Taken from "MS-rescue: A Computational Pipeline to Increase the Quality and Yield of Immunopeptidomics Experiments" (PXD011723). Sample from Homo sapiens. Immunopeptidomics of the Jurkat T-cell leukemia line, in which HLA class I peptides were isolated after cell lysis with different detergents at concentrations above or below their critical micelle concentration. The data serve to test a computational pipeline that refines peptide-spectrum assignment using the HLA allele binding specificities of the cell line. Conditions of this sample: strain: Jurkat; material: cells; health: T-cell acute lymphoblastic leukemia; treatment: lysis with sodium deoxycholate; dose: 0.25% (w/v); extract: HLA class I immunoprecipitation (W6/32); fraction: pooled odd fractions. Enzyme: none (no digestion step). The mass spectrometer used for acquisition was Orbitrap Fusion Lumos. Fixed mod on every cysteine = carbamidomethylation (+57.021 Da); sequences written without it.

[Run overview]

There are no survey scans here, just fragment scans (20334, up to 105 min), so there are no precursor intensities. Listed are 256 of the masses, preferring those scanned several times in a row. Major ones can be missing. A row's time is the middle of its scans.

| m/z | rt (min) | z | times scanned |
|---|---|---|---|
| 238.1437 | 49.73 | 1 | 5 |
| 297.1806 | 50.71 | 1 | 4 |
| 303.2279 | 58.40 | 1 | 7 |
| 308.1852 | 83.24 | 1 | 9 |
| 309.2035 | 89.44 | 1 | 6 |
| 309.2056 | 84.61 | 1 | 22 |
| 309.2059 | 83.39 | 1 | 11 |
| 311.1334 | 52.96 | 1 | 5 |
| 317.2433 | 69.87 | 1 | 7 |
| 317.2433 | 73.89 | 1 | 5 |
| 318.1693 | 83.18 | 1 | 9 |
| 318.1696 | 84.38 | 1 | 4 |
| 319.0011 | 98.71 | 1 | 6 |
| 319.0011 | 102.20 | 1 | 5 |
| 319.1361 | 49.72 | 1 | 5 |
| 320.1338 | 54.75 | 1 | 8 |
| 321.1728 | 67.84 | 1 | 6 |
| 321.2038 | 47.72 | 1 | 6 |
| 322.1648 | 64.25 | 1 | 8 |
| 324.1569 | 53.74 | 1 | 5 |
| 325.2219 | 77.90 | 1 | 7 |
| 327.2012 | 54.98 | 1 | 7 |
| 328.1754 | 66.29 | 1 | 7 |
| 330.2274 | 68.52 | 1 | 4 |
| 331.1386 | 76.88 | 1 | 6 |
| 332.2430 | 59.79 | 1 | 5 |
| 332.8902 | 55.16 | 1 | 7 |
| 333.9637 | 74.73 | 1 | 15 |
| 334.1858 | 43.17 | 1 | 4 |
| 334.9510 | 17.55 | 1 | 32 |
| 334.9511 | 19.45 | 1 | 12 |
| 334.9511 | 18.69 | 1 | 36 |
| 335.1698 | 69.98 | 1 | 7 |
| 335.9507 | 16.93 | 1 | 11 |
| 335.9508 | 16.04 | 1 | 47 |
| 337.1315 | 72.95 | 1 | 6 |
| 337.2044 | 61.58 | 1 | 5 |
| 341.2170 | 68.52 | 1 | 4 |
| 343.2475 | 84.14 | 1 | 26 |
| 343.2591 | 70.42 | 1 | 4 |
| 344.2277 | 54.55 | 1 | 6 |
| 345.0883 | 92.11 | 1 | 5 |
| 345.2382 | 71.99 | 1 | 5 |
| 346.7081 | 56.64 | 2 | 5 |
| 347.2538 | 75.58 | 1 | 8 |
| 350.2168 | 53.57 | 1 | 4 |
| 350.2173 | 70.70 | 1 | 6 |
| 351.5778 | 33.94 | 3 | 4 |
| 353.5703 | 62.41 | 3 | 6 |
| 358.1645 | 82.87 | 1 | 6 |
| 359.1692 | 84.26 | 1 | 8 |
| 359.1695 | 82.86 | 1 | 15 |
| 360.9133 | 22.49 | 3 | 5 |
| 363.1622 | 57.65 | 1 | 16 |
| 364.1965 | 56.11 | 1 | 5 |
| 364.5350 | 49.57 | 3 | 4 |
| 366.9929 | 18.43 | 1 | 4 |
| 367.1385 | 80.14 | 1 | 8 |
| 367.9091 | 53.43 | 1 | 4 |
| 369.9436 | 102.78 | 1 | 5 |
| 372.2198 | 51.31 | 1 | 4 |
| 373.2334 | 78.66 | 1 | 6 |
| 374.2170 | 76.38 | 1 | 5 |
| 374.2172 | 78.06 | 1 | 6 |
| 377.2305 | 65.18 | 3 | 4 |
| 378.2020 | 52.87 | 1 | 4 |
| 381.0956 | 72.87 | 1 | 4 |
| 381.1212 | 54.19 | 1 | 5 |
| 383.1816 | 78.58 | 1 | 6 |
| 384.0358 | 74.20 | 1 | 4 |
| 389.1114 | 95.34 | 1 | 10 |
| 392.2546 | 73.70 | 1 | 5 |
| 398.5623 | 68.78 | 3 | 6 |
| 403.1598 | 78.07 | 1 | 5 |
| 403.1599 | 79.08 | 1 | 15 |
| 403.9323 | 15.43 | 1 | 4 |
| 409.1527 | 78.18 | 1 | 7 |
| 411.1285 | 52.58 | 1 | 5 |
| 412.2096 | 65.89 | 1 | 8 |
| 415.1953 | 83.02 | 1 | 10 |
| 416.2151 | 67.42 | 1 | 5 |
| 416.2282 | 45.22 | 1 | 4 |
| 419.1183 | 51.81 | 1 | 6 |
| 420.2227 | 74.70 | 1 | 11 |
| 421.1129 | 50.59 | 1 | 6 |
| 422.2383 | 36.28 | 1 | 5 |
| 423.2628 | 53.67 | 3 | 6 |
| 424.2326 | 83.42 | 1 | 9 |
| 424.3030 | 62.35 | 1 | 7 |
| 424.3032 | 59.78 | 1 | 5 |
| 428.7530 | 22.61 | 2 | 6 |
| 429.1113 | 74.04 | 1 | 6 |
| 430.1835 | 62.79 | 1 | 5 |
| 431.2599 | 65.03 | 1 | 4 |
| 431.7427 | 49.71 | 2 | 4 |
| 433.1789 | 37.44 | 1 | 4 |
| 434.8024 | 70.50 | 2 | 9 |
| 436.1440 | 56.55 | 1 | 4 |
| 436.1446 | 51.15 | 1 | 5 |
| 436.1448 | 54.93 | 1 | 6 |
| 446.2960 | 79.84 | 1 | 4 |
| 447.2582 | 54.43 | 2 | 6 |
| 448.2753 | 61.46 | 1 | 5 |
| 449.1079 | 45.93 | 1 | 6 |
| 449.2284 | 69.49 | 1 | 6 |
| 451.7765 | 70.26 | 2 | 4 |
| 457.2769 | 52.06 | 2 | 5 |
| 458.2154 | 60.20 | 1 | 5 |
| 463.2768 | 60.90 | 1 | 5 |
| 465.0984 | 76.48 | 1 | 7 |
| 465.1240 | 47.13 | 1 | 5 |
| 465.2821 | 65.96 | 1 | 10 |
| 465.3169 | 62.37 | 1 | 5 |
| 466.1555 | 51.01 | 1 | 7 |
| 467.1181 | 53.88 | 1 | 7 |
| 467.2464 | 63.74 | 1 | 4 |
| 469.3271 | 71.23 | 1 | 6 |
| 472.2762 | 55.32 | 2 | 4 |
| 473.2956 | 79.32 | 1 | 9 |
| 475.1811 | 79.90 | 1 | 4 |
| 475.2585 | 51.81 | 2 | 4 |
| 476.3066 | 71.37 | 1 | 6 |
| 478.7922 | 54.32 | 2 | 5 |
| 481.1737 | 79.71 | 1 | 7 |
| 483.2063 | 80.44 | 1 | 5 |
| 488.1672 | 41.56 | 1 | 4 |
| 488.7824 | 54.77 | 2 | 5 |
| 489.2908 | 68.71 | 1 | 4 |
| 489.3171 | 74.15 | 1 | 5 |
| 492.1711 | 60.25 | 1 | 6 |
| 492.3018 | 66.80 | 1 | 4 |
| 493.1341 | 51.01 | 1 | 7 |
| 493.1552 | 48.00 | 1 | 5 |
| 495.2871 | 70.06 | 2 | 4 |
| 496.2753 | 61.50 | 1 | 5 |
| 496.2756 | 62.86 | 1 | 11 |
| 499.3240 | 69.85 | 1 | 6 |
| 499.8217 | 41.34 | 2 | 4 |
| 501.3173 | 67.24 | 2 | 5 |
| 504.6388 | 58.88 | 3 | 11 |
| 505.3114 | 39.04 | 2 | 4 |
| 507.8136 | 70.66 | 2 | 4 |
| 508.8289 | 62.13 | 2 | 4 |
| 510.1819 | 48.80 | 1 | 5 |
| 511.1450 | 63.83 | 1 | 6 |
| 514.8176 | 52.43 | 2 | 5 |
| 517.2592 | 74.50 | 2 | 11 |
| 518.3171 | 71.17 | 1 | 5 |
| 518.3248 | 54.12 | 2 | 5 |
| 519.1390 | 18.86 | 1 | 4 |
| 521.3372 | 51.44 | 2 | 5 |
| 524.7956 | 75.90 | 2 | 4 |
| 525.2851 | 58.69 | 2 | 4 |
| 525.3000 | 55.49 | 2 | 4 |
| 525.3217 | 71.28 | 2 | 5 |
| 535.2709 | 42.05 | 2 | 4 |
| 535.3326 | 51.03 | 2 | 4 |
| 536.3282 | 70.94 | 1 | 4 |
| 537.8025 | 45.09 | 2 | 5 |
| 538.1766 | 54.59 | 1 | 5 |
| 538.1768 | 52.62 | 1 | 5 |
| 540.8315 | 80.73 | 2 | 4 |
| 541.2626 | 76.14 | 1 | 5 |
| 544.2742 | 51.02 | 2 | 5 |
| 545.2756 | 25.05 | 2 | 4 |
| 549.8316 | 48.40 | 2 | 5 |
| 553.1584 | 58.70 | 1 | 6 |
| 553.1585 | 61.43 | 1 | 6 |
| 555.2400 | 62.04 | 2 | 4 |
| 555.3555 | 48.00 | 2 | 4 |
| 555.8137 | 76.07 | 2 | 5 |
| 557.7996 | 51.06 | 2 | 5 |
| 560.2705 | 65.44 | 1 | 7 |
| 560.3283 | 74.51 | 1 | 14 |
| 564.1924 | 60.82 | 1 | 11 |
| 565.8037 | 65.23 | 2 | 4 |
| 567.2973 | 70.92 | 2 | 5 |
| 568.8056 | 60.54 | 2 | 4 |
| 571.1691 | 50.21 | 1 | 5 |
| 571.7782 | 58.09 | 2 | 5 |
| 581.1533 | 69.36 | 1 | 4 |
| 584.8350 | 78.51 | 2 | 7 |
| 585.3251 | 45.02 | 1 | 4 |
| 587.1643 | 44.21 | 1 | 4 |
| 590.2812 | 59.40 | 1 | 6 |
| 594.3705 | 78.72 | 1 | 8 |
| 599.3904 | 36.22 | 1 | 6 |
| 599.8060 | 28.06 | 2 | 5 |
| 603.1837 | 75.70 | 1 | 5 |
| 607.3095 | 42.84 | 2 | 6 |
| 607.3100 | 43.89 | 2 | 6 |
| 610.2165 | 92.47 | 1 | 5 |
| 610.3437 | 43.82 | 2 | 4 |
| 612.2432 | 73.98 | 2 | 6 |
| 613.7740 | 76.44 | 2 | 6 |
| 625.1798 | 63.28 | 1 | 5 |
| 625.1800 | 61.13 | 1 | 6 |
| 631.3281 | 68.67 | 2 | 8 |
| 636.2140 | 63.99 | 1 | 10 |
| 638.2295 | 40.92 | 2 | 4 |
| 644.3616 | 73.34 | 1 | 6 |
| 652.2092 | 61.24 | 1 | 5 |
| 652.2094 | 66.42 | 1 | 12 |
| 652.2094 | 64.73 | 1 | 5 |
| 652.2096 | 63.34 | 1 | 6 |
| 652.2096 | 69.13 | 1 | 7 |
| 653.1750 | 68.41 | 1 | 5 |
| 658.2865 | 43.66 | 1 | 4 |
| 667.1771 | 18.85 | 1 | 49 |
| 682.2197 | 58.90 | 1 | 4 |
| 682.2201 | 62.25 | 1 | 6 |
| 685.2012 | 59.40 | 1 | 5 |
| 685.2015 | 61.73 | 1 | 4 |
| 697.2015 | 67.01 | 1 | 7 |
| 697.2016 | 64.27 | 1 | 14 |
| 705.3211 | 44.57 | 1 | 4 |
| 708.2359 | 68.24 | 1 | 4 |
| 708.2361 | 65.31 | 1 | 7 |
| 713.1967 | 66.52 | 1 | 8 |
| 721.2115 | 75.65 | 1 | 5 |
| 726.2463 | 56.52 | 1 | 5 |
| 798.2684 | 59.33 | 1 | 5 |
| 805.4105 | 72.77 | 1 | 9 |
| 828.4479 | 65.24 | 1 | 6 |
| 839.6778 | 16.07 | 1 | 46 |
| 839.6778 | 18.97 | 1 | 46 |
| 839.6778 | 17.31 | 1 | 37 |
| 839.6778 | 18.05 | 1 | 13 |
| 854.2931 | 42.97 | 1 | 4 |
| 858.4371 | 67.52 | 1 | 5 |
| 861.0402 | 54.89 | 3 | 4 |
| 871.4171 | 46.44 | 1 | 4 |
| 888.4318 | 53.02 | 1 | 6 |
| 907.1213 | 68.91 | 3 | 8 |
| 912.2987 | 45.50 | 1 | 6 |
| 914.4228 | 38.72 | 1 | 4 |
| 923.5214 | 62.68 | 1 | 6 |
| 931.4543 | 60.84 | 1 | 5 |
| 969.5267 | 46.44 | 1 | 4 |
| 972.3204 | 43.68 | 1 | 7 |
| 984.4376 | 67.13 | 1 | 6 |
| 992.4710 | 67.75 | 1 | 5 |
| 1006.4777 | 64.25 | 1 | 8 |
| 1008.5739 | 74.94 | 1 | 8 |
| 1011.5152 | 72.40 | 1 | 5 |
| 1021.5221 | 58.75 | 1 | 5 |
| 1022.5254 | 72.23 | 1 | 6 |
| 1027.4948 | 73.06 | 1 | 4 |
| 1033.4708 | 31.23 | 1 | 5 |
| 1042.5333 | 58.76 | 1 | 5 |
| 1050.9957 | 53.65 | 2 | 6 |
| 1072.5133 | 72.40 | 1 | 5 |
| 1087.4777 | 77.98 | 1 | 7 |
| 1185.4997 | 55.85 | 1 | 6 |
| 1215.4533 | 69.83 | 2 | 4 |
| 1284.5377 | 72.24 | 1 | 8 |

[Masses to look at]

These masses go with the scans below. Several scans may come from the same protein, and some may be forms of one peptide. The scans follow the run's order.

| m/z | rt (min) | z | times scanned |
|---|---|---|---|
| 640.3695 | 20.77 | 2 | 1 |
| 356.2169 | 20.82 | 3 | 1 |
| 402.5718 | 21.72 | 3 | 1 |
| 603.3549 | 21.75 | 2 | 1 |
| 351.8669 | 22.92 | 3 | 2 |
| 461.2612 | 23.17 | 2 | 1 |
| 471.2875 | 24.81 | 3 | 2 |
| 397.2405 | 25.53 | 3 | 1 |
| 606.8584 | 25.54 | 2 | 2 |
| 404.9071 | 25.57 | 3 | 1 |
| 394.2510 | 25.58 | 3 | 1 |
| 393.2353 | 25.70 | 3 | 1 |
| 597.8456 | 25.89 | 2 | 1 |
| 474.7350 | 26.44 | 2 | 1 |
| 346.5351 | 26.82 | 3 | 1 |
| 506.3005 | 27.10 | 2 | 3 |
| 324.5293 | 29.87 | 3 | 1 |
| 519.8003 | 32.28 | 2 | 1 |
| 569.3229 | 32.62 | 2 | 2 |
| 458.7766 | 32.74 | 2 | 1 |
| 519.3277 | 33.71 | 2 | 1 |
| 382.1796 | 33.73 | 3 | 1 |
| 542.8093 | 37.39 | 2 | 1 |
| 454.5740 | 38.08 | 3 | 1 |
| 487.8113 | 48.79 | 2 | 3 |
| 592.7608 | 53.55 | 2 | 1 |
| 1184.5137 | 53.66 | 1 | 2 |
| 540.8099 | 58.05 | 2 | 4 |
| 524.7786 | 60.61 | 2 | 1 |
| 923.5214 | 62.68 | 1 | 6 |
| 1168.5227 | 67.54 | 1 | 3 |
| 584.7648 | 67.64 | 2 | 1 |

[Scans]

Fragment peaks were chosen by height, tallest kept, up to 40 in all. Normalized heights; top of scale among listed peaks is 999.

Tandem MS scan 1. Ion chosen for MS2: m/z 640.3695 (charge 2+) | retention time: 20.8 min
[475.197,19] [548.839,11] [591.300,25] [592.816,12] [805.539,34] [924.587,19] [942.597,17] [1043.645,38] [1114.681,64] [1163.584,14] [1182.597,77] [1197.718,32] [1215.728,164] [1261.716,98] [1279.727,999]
Top hit: VPRKPVKHTAM(+15.99), probability 90%
Fragment ions:
- 475.197: y4
- 805.539: b7
- 942.597: b8
- 1043.645: b9
- 1114.681: b10
- 924.587: b8-H2O
- 548.839: b10-H2O++
- 1279.727: p

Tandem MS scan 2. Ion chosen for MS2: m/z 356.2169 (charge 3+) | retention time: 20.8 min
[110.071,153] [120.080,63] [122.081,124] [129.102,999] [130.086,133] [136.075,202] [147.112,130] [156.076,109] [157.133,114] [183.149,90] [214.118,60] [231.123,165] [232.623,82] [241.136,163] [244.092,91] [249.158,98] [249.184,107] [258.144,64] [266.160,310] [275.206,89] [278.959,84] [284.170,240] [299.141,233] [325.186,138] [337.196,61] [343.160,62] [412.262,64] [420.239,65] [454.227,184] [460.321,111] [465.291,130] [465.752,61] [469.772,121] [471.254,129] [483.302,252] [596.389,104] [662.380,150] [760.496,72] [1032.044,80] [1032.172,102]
Top hit: KVNEIAKHK, probability 99%
Fragment ions:
- 147.112: y1
- 284.170: y2
- 412.262: y3
- 483.302: y4
- 596.389: y5
- 420.239: y7++
- 469.772: y8++
- 471.254: b4
- 129.102: y1-H2O
- 130.086: y1-NH3
- 266.160: y2-H2O
- 465.291: y4-H2O
- 325.186: b3-NH3
- 454.227: b4-NH3
- 337.196: internal AKH
- 343.160: internal VNE
- 110.071: H immonium

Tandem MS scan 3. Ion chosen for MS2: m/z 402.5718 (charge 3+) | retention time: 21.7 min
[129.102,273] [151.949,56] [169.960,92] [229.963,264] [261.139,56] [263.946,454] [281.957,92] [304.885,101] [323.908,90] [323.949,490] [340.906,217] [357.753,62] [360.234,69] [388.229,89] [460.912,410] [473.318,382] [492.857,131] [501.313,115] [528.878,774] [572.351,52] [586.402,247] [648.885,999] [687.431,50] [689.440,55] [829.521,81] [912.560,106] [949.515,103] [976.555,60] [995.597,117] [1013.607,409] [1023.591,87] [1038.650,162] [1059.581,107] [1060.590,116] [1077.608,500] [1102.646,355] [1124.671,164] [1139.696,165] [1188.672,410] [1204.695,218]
Top hit: KTM(+15.99)DKIIRGK, probability 99%
Fragment ions:
- 360.234: y3
- 473.318: y4
- 586.402: y5
- 357.753: y6++
- 829.521: y7
- 976.555: y8
- 1077.608: y9
- 1059.581: b9
- 129.102: y1-H2O
- 912.560: y8-CH4SO
- 1013.607: y9-CH4SO
- 1060.590: y9-NH3
- 995.597: b9-CH4SO

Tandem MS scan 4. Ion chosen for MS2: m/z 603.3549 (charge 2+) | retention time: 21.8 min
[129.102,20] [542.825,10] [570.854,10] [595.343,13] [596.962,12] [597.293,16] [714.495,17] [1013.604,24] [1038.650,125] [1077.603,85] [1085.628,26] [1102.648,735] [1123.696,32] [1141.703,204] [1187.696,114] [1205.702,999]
Top hit: KTM(+15.99)DKIIRGK, probability 60%
Fragment ions:
- 714.495: y6
- 1077.603: y9
- 129.102: y1-H2O
- 1013.604: y9-CH4SO
- 1205.702: p

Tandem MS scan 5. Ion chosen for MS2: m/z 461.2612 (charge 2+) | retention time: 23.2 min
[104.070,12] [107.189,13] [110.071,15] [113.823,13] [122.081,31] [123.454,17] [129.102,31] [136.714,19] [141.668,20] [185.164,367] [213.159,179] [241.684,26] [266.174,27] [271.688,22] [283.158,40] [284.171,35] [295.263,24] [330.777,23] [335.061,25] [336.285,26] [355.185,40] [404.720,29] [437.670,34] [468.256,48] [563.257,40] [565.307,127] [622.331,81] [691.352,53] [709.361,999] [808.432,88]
Top hit: IVSGPPSHK, probability 99%
Fragment ions:
- 284.171: y2
- 468.256: y4
- 565.307: y5
- 283.158: y5++
- 622.331: y6
- 709.361: y7
- 355.185: y7++
- 808.432: y8
- 404.720: y8++
- 213.159: b2
- 129.102: y1-H2O
- 691.352: y7-H2O
- 185.164: a2
- 110.071: H immonium

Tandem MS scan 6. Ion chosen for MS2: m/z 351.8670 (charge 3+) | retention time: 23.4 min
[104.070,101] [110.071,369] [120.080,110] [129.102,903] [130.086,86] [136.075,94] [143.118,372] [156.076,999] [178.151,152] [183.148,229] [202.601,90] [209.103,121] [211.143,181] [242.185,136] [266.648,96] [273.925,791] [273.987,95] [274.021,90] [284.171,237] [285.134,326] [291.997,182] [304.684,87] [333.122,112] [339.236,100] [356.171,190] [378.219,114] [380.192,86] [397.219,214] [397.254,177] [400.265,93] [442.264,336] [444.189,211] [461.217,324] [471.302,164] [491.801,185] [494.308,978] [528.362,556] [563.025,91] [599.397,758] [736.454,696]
Top hit: KM(+15.99)QGVPLKH, probability 99%
Fragment ions:
- 156.076: y1
- 284.171: y2
- 397.254: y3
- 494.308: y4
- 202.601: b3++
- 461.217: b4
- 397.219: b4-CH4SO
- 444.189: b4-NH3
- 333.122: internal M(+15.99)QG
- 339.236: internal PLK
- 110.071: H immonium

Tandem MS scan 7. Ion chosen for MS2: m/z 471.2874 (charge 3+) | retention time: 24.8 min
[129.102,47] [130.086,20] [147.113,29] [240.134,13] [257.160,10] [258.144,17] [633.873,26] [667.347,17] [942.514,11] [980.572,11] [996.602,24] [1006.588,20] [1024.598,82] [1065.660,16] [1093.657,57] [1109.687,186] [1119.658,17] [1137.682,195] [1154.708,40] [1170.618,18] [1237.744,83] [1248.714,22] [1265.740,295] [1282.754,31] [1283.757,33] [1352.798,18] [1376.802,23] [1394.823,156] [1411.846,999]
Top hit: RIKAPSRNTIQK, probability 90%
Fragment ions:
- 147.113: y1
- 1024.598: b9
- 1137.682: b10
- 1265.740: b11
- 129.102: y1-H2O
- 130.086: y1-NH3
- 257.160: y2-H2O
- 258.144: y2-NH3
- 1237.744: y11-H2O
- 1006.588: b9-H2O
- 1119.658: b10-H2O
- 1248.714: b11-NH3
- 996.602: a9
- 1109.687: a10
- 1411.846: p

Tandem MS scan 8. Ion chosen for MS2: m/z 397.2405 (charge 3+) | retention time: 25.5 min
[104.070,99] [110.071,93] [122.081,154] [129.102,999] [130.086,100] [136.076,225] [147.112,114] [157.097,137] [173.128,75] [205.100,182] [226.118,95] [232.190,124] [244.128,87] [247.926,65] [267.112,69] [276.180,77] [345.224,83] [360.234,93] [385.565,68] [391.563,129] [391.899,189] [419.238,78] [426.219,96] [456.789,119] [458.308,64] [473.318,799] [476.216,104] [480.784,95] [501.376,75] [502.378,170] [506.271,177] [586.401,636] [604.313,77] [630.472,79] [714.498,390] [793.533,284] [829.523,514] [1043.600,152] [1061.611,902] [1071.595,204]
Against scan 3, this peptide measures about 15.99 Da lighter. The peaks in common include scan 3's y3, y4, y5 and y7. Moved by the same mass: that scan's b9 to 1043.600, y9 to 1061.611.
Top hit: KTMDKIIRGK, probability 99%
Fragment ions:
- 147.112: y1
- 360.234: y3
- 473.318: y4
- 586.401: y5
- 714.498: y6
- 829.523: y7
- 480.784: y8++
- 1061.611: y9
- 476.216: b4
- 604.313: b5
- 1043.600: b9
- 129.102: y1-H2O
- 130.086: y1-NH3
- 391.563: p-NH3+++
- 244.128: internal DK

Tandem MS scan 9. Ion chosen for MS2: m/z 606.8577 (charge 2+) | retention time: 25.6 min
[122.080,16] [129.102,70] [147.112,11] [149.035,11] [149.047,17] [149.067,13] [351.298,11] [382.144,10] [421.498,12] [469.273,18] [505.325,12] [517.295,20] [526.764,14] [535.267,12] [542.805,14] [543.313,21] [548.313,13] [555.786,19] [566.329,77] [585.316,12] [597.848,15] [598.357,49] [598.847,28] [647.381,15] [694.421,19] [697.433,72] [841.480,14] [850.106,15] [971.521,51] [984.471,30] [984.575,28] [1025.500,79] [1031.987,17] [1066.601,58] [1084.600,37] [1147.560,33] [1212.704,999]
Top hit: KLNYKPPPQK, probability 99%
Fragment ions:
- 147.112: y1
- 469.273: y4
- 566.329: y5
- 694.421: y6
- 971.521: y8
- 1084.600: y9
- 542.805: y9++
- 647.381: b5
- 841.480: b7
- 1066.601: b9
- 129.102: y1-H2O
- 597.848: p-H2O++
- 1212.704: p

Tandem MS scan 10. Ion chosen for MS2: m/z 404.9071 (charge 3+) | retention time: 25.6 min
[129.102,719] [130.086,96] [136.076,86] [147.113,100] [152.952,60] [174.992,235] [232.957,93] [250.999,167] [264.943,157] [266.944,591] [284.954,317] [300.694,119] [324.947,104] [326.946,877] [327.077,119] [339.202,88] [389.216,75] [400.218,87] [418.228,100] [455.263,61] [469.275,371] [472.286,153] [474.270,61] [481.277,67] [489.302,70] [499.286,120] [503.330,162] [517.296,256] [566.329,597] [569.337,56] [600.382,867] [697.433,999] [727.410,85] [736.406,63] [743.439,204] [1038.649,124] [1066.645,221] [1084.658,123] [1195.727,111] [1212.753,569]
The same neutral mass as scan 9, at another charge and at about the same time. Recurring here: that scan's y1, y4 and y5.
Top hit: KLNYKPPPQK, probability 90%
Fragment ions:
- 147.113: y1
- 469.275: y4
- 566.329: y5
- 129.102: y1-H2O
- 130.086: y1-NH3
- 339.202: b3-NH3
- 727.410: b6-NH3
- 136.076: Y immonium
Probably co-isolated: KTSTVPPSLRK [z=3] - b4 418.228, y4 503.330, b5 517.296, y5 600.382, y6 697.433

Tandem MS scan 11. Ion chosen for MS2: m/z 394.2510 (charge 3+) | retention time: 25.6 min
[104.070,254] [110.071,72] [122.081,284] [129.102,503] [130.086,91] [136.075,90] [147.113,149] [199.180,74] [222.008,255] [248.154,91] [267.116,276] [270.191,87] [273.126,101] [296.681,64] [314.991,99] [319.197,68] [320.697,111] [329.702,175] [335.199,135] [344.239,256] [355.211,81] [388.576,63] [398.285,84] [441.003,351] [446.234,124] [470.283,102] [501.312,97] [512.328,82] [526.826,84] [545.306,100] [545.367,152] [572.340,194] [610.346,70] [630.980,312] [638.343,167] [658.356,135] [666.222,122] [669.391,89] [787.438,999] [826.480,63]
Top hit: KLLEKHITAK, probability 90%
Fragment ions:
- 147.113: y1
- 319.197: y3
- 826.480: y7
- 470.283: y8++
- 526.826: y9++
- 129.102: y1-H2O
- 130.086: y1-NH3
- 388.576: p-NH3+++
- 110.071: H immonium

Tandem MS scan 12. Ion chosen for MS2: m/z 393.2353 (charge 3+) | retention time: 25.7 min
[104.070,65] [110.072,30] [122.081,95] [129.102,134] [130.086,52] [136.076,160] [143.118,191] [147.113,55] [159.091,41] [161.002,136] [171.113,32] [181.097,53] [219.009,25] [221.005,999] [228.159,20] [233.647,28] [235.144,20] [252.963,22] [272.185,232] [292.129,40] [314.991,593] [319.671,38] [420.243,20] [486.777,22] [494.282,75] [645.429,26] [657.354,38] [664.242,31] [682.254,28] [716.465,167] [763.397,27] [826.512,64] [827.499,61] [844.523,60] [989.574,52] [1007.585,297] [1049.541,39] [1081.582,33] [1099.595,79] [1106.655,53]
Top hit: AVYQAKEKLK, probability 99%
Fragment ions:
- 147.113: y1
- 645.429: y5
- 716.465: y6
- 844.523: y7
- 1007.585: y8
- 1106.655: y9
- 171.113: b2
- 129.102: y1-H2O
- 130.086: y1-NH3
- 826.512: y7-H2O
- 827.499: y7-NH3
- 989.574: y8-H2O
- 143.118: a2
- 136.076: Y immonium

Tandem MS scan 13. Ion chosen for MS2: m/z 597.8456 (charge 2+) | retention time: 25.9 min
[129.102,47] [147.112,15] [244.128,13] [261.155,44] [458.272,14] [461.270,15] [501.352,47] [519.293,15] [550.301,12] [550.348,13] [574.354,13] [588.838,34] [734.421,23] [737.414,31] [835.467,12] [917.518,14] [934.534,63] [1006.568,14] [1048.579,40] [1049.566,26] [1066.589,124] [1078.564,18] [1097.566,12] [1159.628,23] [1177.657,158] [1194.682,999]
Top hit: KSNKYLTVNK, probability 99%
Fragment ions:
- 147.112: y1
- 261.155: y2
- 461.270: y4
- 574.354: y5
- 737.414: y6
- 1066.589: y9
- 458.272: b4
- 734.421: b6
- 835.467: b7
- 934.534: b8
- 1048.579: b9
- 129.102: y1-H2O
- 244.128: y2-NH3
- 1049.566: y9-NH3
- 588.838: p-H2O++
- 1194.682: p
- 519.293: internal NKYL

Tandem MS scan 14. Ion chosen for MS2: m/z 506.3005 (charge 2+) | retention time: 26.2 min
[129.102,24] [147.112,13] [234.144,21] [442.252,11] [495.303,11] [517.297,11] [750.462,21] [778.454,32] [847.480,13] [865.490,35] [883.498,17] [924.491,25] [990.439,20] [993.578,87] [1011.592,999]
Top hit: (-17.03)-QVKRPSVSK, probability 90%
Fragment ions:
- 147.112: y1
- 234.144: y2
- 517.297: y5
- 495.303: b4
- 778.454: b7
- 865.490: b8
- 129.102: y1-H2O
- 847.480: b8-H2O
- 750.462: a7
- 1011.592: p

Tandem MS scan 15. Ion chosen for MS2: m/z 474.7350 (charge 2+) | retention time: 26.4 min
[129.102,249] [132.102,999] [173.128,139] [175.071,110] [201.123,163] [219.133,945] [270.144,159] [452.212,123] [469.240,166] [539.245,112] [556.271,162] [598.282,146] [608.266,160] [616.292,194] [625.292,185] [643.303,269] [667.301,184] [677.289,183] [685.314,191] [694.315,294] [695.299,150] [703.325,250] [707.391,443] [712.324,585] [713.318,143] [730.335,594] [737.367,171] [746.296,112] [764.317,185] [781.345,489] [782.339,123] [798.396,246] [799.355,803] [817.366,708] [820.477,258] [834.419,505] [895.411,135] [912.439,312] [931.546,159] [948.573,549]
Top hit: NPKESSSSL, probability 99%
Fragment ions:
- 132.102: y1
- 219.133: y2
- 737.367: y7
- 834.419: y8
- 469.240: b4
- 556.271: b5
- 643.303: b6
- 730.335: b7
- 817.366: b8
- 201.123: y2-H2O
- 452.212: b4-NH3
- 539.245: b5-NH3
- 625.292: b6-H2O
- 712.324: b7-H2O
- 799.355: b8-H2O
- 175.071: internal SS
- 616.292: internal PKESSS

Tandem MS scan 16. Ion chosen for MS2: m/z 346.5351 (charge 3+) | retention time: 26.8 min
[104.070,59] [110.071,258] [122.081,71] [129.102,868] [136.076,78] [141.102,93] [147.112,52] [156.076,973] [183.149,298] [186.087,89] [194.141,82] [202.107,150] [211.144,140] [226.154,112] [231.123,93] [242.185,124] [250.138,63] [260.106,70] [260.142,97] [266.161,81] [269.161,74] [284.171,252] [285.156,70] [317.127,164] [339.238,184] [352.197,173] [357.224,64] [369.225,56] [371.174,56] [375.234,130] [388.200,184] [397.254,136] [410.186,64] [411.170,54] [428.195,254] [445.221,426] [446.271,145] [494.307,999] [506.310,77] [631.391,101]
Against scan 6, this peptide measures about 16.00 Da lighter. Shared peaks include scan 6's y1, y2, y3 and y4. Moved by the same mass: scan 6's b4 to 445.221.
Top hit: KMQGVPLKH, probability 99%
Fragment ions:
- 156.076: y1
- 284.171: y2
- 397.254: y3
- 494.307: y4
- 260.142: b2
- 388.200: b3
- 445.221: b4
- 266.161: y2-H2O
- 371.174: b3-NH3
- 428.195: b4-NH3
- 183.149: internal PL-CO
- 186.087: internal QG
- 211.144: internal PL
- 242.185: internal LK
- 260.106: internal MQ
- 285.156: internal QGV
- 317.127: internal MQG
- 339.238: internal PLK
- 110.071: H immonium

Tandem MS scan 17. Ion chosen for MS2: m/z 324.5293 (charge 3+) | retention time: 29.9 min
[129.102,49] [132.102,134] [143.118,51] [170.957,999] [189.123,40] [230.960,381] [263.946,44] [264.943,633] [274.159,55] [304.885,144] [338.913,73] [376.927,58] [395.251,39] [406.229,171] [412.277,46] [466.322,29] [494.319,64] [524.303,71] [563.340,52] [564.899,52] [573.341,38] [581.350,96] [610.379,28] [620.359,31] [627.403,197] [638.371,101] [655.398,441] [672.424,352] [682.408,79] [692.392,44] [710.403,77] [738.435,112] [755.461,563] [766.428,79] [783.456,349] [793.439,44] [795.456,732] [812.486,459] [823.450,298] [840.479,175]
Top hit: RVRVSGQGL, probability 99%
Fragment ions:
- 132.102: y1
- 189.123: y2
- 412.277: b3
- 655.398: b6
- 783.456: b7
- 840.479: b8
- 395.251: b3-NH3
- 494.319: b4-NH3
- 581.350: b5-NH3
- 638.371: b6-NH3
- 766.428: b7-NH3
- 823.450: b8-NH3
- 627.403: a6
- 755.461: a7
- 812.486: a8

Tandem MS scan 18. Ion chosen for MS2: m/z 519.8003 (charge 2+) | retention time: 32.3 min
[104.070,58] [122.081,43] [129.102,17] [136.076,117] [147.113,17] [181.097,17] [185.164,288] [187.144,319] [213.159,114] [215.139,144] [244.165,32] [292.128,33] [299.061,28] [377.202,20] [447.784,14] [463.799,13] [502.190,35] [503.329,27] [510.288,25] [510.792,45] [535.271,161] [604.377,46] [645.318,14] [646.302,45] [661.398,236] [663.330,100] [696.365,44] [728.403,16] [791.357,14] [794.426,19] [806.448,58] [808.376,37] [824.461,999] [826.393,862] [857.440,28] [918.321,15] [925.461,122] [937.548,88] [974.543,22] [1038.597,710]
Top hit: TLYGTSIRK, probability 99%
Fragment ions:
- 147.113: y1
- 503.329: y4
- 604.377: y5
- 661.398: y6
- 824.461: y7
- 937.548: y8
- 215.139: b2
- 129.102: y1-H2O
- 806.448: y7-H2O
- 187.144: a2
- 510.792: p-H2O++
- 1038.597: p
- 136.076: Y immonium

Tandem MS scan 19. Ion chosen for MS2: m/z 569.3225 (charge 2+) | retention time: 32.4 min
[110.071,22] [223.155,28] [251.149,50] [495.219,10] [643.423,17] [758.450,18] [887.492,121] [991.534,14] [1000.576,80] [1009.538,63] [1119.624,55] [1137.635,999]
Top hit: HLEDIVRQK, probability 99%
Fragment ions:
- 643.423: y5
- 758.450: y6
- 887.492: y7
- 1000.576: y8
- 251.149: b2
- 495.219: b4
- 991.534: b8
- 223.155: a2
- 1137.635: p
- 110.071: H immonium

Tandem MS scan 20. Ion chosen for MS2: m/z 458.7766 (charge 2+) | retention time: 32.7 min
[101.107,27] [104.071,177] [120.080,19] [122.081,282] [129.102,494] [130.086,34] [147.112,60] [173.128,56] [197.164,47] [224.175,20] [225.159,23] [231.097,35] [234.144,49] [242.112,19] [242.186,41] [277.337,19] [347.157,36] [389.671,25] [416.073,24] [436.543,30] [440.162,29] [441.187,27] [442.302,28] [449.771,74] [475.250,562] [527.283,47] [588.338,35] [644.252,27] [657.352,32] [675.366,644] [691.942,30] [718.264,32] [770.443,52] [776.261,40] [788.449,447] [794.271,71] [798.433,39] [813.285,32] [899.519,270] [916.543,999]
Top hit: KLSLPGSSK, probability 99%
Fragment ions:
- 147.112: y1
- 234.144: y2
- 475.250: y5
- 588.338: y6
- 675.366: y7
- 788.449: y8
- 242.186: b2
- 442.302: b4
- 770.443: b8
- 129.102: y1-H2O
- 130.086: y1-NH3
- 657.352: y7-H2O
- 224.175: b2-H2O
- 225.159: b2-NH3
- 101.107: a1
- 449.771: p-H2O++
- 916.543: p
- 242.112: internal PGS

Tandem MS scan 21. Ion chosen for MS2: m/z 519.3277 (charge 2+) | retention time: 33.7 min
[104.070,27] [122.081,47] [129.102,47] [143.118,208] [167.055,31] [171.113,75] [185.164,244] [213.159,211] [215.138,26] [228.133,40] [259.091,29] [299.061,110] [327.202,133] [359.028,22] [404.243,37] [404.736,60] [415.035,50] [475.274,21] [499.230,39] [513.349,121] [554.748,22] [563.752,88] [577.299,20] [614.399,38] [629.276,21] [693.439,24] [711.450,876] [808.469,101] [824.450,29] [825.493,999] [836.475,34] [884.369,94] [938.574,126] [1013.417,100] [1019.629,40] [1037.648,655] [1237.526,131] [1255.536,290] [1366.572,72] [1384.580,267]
Top hit: VLNPTPIKR, probability 99%
Fragment ions:
- 513.349: y4
- 614.399: y5
- 711.450: y6
- 825.493: y7
- 938.574: y8
- 213.159: b2
- 327.202: b3
- 693.439: y6-H2O
- 808.469: y7-NH3
- 404.243: y7-H2O++
- 404.736: y7-NH3++
- 185.164: a2
- 1037.648: p
- 228.133: internal LN

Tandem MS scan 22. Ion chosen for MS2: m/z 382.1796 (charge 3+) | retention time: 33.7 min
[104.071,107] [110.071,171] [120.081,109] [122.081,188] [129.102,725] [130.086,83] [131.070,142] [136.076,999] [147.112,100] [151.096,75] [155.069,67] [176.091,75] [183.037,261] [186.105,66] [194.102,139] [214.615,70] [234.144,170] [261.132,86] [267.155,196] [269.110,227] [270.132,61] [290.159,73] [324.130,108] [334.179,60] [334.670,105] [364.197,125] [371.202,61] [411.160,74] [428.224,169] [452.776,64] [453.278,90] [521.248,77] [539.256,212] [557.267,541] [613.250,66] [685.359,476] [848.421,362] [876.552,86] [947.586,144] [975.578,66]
Top hit: LPCSVCHGSK, probability 85%
Fragment ions:
- 147.112: y1
- 234.144: y2
- 428.224: y4
- 214.615: y4++
- 129.102: y1-H2O
- 130.086: y1-NH3
- 110.071: H immonium

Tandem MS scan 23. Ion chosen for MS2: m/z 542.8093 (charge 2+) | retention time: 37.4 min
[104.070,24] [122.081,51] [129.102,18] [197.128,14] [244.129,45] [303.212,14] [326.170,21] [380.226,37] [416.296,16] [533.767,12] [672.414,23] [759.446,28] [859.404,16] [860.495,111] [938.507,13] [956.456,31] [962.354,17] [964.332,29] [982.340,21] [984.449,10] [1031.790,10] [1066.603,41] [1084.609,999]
Top hit: (-17.03)-QITSQQLRK, probability 99%
Fragment ions:
- 303.212: y2
- 416.296: y3
- 672.414: y5
- 759.446: y6
- 380.226: y6++
- 860.495: y7
- 326.170: b3
- 938.507: b8
- 129.102: y1-H2O
- 197.128: a2
- 1084.609: p

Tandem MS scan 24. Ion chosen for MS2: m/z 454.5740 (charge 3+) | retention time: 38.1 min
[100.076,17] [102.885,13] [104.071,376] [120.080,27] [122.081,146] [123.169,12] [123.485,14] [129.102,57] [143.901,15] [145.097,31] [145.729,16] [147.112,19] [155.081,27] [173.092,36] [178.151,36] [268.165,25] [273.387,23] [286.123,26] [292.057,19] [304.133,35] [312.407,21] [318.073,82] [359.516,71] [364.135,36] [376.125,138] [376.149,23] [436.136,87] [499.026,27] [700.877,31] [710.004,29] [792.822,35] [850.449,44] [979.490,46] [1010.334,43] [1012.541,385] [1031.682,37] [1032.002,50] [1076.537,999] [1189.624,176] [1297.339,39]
Top hit: ATIPEESRLM(+15.99)AK, probability 90%
Fragment ions:
- 147.112: y1
- 850.449: y7
- 979.490: y8
- 1076.537: y9
- 359.516: y9+++
- 1189.624: y10
- 173.092: b2
- 129.102: y1-H2O
- 1012.541: y9-CH4SO
- 155.081: b2-H2O
- 268.165: b3-H2O
- 145.097: a2

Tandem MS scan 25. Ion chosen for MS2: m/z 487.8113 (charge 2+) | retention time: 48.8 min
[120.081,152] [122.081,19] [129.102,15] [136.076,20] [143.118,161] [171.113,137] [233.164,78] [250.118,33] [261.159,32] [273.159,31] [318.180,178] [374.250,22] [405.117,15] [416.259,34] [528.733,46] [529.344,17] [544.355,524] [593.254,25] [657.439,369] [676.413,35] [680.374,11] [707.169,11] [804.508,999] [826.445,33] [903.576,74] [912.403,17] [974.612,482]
Top hit: AVFLGLARK, probability 99%
Fragment ions:
- 374.250: y3
- 544.355: y5
- 657.439: y6
- 804.508: y7
- 903.576: y8
- 171.113: b2
- 318.180: b3
- 129.102: y1-H2O
- 143.118: a2
- 974.612: p
- 233.164: internal FL-CO
- 261.159: internal FL
- 120.081: F immonium

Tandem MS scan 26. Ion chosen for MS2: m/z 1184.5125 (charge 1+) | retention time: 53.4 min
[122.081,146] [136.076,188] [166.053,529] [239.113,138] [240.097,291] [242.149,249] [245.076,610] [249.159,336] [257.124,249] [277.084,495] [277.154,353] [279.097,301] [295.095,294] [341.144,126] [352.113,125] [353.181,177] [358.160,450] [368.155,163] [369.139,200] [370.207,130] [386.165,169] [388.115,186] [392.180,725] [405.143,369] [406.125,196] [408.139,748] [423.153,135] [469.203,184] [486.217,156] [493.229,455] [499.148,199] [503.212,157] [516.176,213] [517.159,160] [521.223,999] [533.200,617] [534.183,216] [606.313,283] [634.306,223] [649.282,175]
Top hit: IYDEIQQEM(+15.99), probability 99%
Fragment ions:
- 166.053: y1
- 295.095: y2
- 423.153: y3
- 277.154: b2
- 392.180: b3
- 521.223: b4
- 634.306: b5
- 277.084: y2-H2O
- 405.143: y3-H2O
- 533.200: y4-H2O
- 534.183: y4-NH3
- 503.212: b4-H2O
- 249.159: a2
- 493.229: a4
- 606.313: a5
- 358.160: internal DEI
- 368.155: internal QQE-H2O
- 370.207: internal IQQ
- 386.165: internal QQE
- 408.139: internal YDE
- 486.217: internal DEIQ
- 136.076: Y immonium

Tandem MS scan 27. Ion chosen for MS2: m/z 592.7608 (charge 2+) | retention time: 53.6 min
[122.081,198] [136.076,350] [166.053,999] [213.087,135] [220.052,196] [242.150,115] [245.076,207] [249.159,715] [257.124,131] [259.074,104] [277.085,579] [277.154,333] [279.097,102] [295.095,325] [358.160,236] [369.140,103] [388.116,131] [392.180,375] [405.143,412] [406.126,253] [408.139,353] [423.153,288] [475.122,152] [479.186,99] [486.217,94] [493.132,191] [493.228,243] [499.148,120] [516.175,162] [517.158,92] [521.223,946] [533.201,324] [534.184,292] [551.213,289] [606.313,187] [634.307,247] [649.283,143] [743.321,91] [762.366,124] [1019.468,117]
Same neutral mass as scan 26, at another charge and at about the same time. The peaks in common include that scan's b2, b3, b4, b5, y1, y2 and y3.
Top hit: IYDEIQQEM(+15.99), probability 99%
Fragment ions:
- 166.053: y1
- 295.095: y2
- 423.153: y3
- 551.213: y4
- 277.154: b2
- 392.180: b3
- 521.223: b4
- 634.307: b5
- 762.366: b6
- 1019.468: b8
- 277.085: y2-H2O
- 405.143: y3-H2O
- 406.126: y3-NH3
- 533.201: y4-H2O
- 534.184: y4-NH3
- 249.159: a2
- 493.228: a4
- 606.313: a5
- 242.150: internal IQ
- 245.076: internal DE
- 257.124: internal QQ
- 279.097: internal YD
- 358.160: internal DEI
- 408.139: internal YDE
- 486.217: internal DEIQ
- 136.076: Y immonium

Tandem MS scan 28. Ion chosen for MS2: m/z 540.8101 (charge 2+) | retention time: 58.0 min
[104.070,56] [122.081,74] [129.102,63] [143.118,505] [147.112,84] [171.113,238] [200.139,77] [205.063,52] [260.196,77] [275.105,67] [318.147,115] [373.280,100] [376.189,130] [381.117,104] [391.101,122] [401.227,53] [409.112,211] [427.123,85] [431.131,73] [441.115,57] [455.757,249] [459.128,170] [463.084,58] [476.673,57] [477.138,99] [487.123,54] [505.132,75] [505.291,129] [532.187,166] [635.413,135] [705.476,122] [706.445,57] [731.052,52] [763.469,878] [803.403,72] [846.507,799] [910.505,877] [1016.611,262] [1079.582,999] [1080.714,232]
Top hit: AVM(+15.99)GAYVLLK, probability 99%
Fragment ions:
- 147.112: y1
- 260.196: y2
- 373.280: y3
- 635.413: y5
- 706.445: y6
- 763.469: y7
- 910.505: y8
- 455.757: y8++
- 505.291: y9++
- 171.113: b2
- 318.147: b3
- 129.102: y1-H2O
- 846.507: y8-CH4SO
- 803.403: b8-H2O
- 143.118: a2
- 205.063: internal M(+15.99)G

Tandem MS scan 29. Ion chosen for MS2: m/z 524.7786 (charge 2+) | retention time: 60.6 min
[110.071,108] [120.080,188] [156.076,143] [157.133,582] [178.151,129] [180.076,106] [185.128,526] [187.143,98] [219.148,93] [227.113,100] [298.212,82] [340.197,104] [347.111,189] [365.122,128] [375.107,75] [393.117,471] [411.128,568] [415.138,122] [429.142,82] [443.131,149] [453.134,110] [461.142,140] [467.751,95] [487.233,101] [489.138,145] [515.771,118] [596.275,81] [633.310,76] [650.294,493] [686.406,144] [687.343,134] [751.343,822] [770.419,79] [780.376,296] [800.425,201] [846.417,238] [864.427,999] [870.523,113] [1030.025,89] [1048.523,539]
Top hit: ALLTYM(+15.99)IAH, probability 99%
Fragment ions:
- 156.076: y1
- 227.113: y2
- 340.197: y3
- 487.233: y4
- 650.294: y5
- 751.343: y6
- 864.427: y7
- 185.128: b2
- 298.212: b3
- 687.343: y6-CH4SO
- 800.425: y7-CH4SO
- 846.417: y7-H2O
- 157.133: a2
- 515.771: p-H2O++
- 110.071: H immonium

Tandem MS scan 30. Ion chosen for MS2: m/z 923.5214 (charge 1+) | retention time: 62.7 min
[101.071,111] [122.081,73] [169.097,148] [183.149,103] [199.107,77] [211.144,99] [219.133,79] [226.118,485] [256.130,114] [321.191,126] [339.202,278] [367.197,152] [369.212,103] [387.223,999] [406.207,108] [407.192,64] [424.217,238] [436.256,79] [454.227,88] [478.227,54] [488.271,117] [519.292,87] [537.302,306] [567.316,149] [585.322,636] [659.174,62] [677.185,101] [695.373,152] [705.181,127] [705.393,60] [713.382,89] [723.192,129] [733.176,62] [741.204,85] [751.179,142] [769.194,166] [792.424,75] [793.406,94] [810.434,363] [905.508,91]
Top hit: IPQPTPASL, probability 99%
Fragment ions:
- 219.133: y2
- 387.223: y4
- 488.271: y5
- 585.322: y6
- 713.382: y7
- 810.434: y8
- 211.144: b2
- 339.202: b3
- 436.256: b4
- 537.302: b5
- 705.393: b7
- 792.424: b8
- 369.212: y4-H2O
- 567.316: y6-H2O
- 695.373: y7-H2O
- 793.406: y8-NH3
- 519.292: b5-H2O
- 183.149: a2
- 905.508: p-H2O
- 169.097: internal PA
- 199.107: internal PT
- 226.118: internal PQ
- 256.130: internal PAS
- 367.197: internal PTPA
- 424.217: internal PQPT
- 454.227: internal PTPAS
- 101.071: Q immonium

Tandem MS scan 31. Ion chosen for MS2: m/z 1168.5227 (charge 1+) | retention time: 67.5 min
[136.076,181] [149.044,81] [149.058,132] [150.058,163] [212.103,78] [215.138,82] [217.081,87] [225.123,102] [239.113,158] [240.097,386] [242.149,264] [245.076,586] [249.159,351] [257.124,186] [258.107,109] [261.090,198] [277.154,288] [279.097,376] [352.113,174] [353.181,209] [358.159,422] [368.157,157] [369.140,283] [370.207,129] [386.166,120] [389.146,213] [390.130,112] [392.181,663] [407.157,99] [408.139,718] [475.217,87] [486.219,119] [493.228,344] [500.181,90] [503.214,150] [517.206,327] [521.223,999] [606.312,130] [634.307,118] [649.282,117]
Compared with scan 26, this peptide measures about 15.99 Da lighter. Shared peaks include scan 26's b2, b3, b4 and b5. Moved by the same mass: scan 26's y1 to 150.058, y2 to 279.097, y3 to 407.157.
Top hit: IYDEIQQEM, probability 99%
Fragment ions:
- 150.058: y1
- 279.097: y2
- 407.157: y3
- 277.154: b2
- 392.181: b3
- 521.223: b4
- 634.307: b5
- 261.090: y2-H2O
- 389.146: y3-H2O
- 517.206: y4-H2O
- 503.214: b4-H2O
- 249.159: a2
- 493.228: a4
- 606.312: a5
- 358.159: internal DEI
- 368.157: internal QQE-H2O
- 370.207: internal IQQ
- 386.166: internal QQE
- 390.130: internal YDE-H2O
- 408.139: internal YDE
- 486.219: internal DEIQ
- 136.076: Y immonium

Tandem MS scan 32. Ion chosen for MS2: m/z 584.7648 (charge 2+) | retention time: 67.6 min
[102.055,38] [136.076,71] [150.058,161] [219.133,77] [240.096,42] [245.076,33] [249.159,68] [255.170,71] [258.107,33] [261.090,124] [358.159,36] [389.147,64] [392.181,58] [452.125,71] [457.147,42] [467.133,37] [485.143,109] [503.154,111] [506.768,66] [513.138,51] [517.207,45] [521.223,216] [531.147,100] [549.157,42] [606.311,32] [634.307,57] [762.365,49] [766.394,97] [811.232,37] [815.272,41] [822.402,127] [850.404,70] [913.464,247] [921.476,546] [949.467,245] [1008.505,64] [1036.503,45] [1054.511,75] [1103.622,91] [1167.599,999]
The same neutral mass as scan 31, at another charge and at about the same time. Shared peaks include scan 31's b3, b4, b5 and y1.
Top hit: IYDEIQQEM, probability 99%
Fragment ions:
- 150.058: y1
- 392.181: b3
- 521.223: b4
- 634.307: b5
- 762.365: b6
- 261.090: y2-H2O
- 389.147: y3-H2O
- 517.207: y4-H2O
- 249.159: a2
- 606.311: a5
- 102.055: E immonium
- 136.076: Y immonium

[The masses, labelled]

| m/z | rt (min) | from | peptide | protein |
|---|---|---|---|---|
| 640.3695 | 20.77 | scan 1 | VPRKPVKHTAM(+15.99) | FLNA |
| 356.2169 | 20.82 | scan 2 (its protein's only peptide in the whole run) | KVNEIAKHK | DCTN2 (rests on one peptide) |
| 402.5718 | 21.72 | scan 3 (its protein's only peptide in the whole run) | KTM(+15.99)DKIIRGK | RPS6KB2 (rests on one peptide) |
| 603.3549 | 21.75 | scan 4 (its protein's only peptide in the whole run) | KTM(+15.99)DKIIRGK (uncertain) | RPS6KB2, if the peptide is right (rests on one peptide) |
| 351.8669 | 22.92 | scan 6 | KM(+15.99)QGVPLKH | SATB1 |
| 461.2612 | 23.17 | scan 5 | IVSGPPSHK | SPTLC1 |
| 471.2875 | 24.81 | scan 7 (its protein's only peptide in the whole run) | RIKAPSRNTIQK | MAP3K1 (rests on one peptide) |
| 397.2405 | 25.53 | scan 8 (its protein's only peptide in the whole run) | KTMDKIIRGK | RPS6KB2 (rests on one peptide) |
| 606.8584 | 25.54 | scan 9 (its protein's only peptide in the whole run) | KLNYKPPPQK | ARHGDIB (rests on one peptide) |
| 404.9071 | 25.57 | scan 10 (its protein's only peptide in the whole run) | KLNYKPPPQK | ARHGDIB (rests on one peptide) |
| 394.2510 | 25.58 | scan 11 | KLLEKHITAK | ITPR2 |
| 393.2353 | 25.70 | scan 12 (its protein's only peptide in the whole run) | AVYQAKEKLK | MED4 (rests on one peptide) |
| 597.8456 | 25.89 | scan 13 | KSNKYLTVNK | ITPR2 (or a close relative) |
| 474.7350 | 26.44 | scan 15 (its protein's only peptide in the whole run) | NPKESSSSL | GTF3C1 (rests on one peptide) |
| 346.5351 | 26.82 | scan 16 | KMQGVPLKH | SATB1 |
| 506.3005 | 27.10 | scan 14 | (-17.03)-QVKRPSVSK | ESYT2 |
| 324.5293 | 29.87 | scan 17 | RVRVSGQGL | FLNA |
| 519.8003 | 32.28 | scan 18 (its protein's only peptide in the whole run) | TLYGTSIRK | TAMALIN (rests on one peptide) |
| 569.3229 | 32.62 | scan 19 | HLEDIVRQK | TRIP12 |
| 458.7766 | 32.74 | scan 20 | KLSLPGSSK | TRIP12 |
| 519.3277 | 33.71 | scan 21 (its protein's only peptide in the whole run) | VLNPTPIKR | RHOG (rests on one peptide) |
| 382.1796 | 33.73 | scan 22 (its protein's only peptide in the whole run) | LPCSVCHGSK | GRXCR1 (rests on one peptide) |
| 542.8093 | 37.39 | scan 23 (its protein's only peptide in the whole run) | (-17.03)-QITSQQLRK | POLK (rests on one peptide) |
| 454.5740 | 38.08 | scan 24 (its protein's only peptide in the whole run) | ATIPEESRLM(+15.99)AK | PLEKHA3 (rests on one peptide) |
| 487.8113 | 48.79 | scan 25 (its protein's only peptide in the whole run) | AVFLGLARK | FDPS (rests on one peptide) |
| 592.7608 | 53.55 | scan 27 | IYDEIQQEM(+15.99) | SATB1 (or a close relative) |
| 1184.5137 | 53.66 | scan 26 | IYDEIQQEM(+15.99) | SATB1 (or a close relative) |
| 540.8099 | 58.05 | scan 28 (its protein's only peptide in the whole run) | AVM(+15.99)GAYVLLK | SEC11C (rests on one peptide) |
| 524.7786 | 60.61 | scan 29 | ALLTYM(+15.99)IAH | TYMS |
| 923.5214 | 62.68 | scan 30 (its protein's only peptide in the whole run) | IPQPTPASL | GATAD2A (rests on one peptide) |
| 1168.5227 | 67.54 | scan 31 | IYDEIQQEM | SATB1 (or a close relative) |
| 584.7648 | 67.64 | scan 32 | IYDEIQQEM | SATB1 (or a close relative) |

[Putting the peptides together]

- Scans 1 and 17: 2 peptides of Filamin-A (FLNA, P21333). These scans cover residues 736-746 and 2049-2057 of its 2647 residues.
- Scans 6, 16, 26, 27, 31 and 32: 2 peptides of DNA-binding protein SATB1 (SATB1, Q01826). These scans cover residues 51-59 and 498-506 of its 763 residues. 1 of the peptides could also come from a close relative.
- Scans 11 and 13: 2 peptides of Inositol 1,4,5-trisphosphate-gated calcium channel ITPR2 (ITPR2, Q14571). These scans cover residues 127-136 and 604-613 of its 2701 residues. 1 of the peptides could also come from a close relative.
- Scans 19 and 20: 2 peptides of E3 ubiquitin-protein ligase TRIP12 (TRIP12, Q14669). These scans cover residues 276-284 and 1751-1759 of its 1992 residues.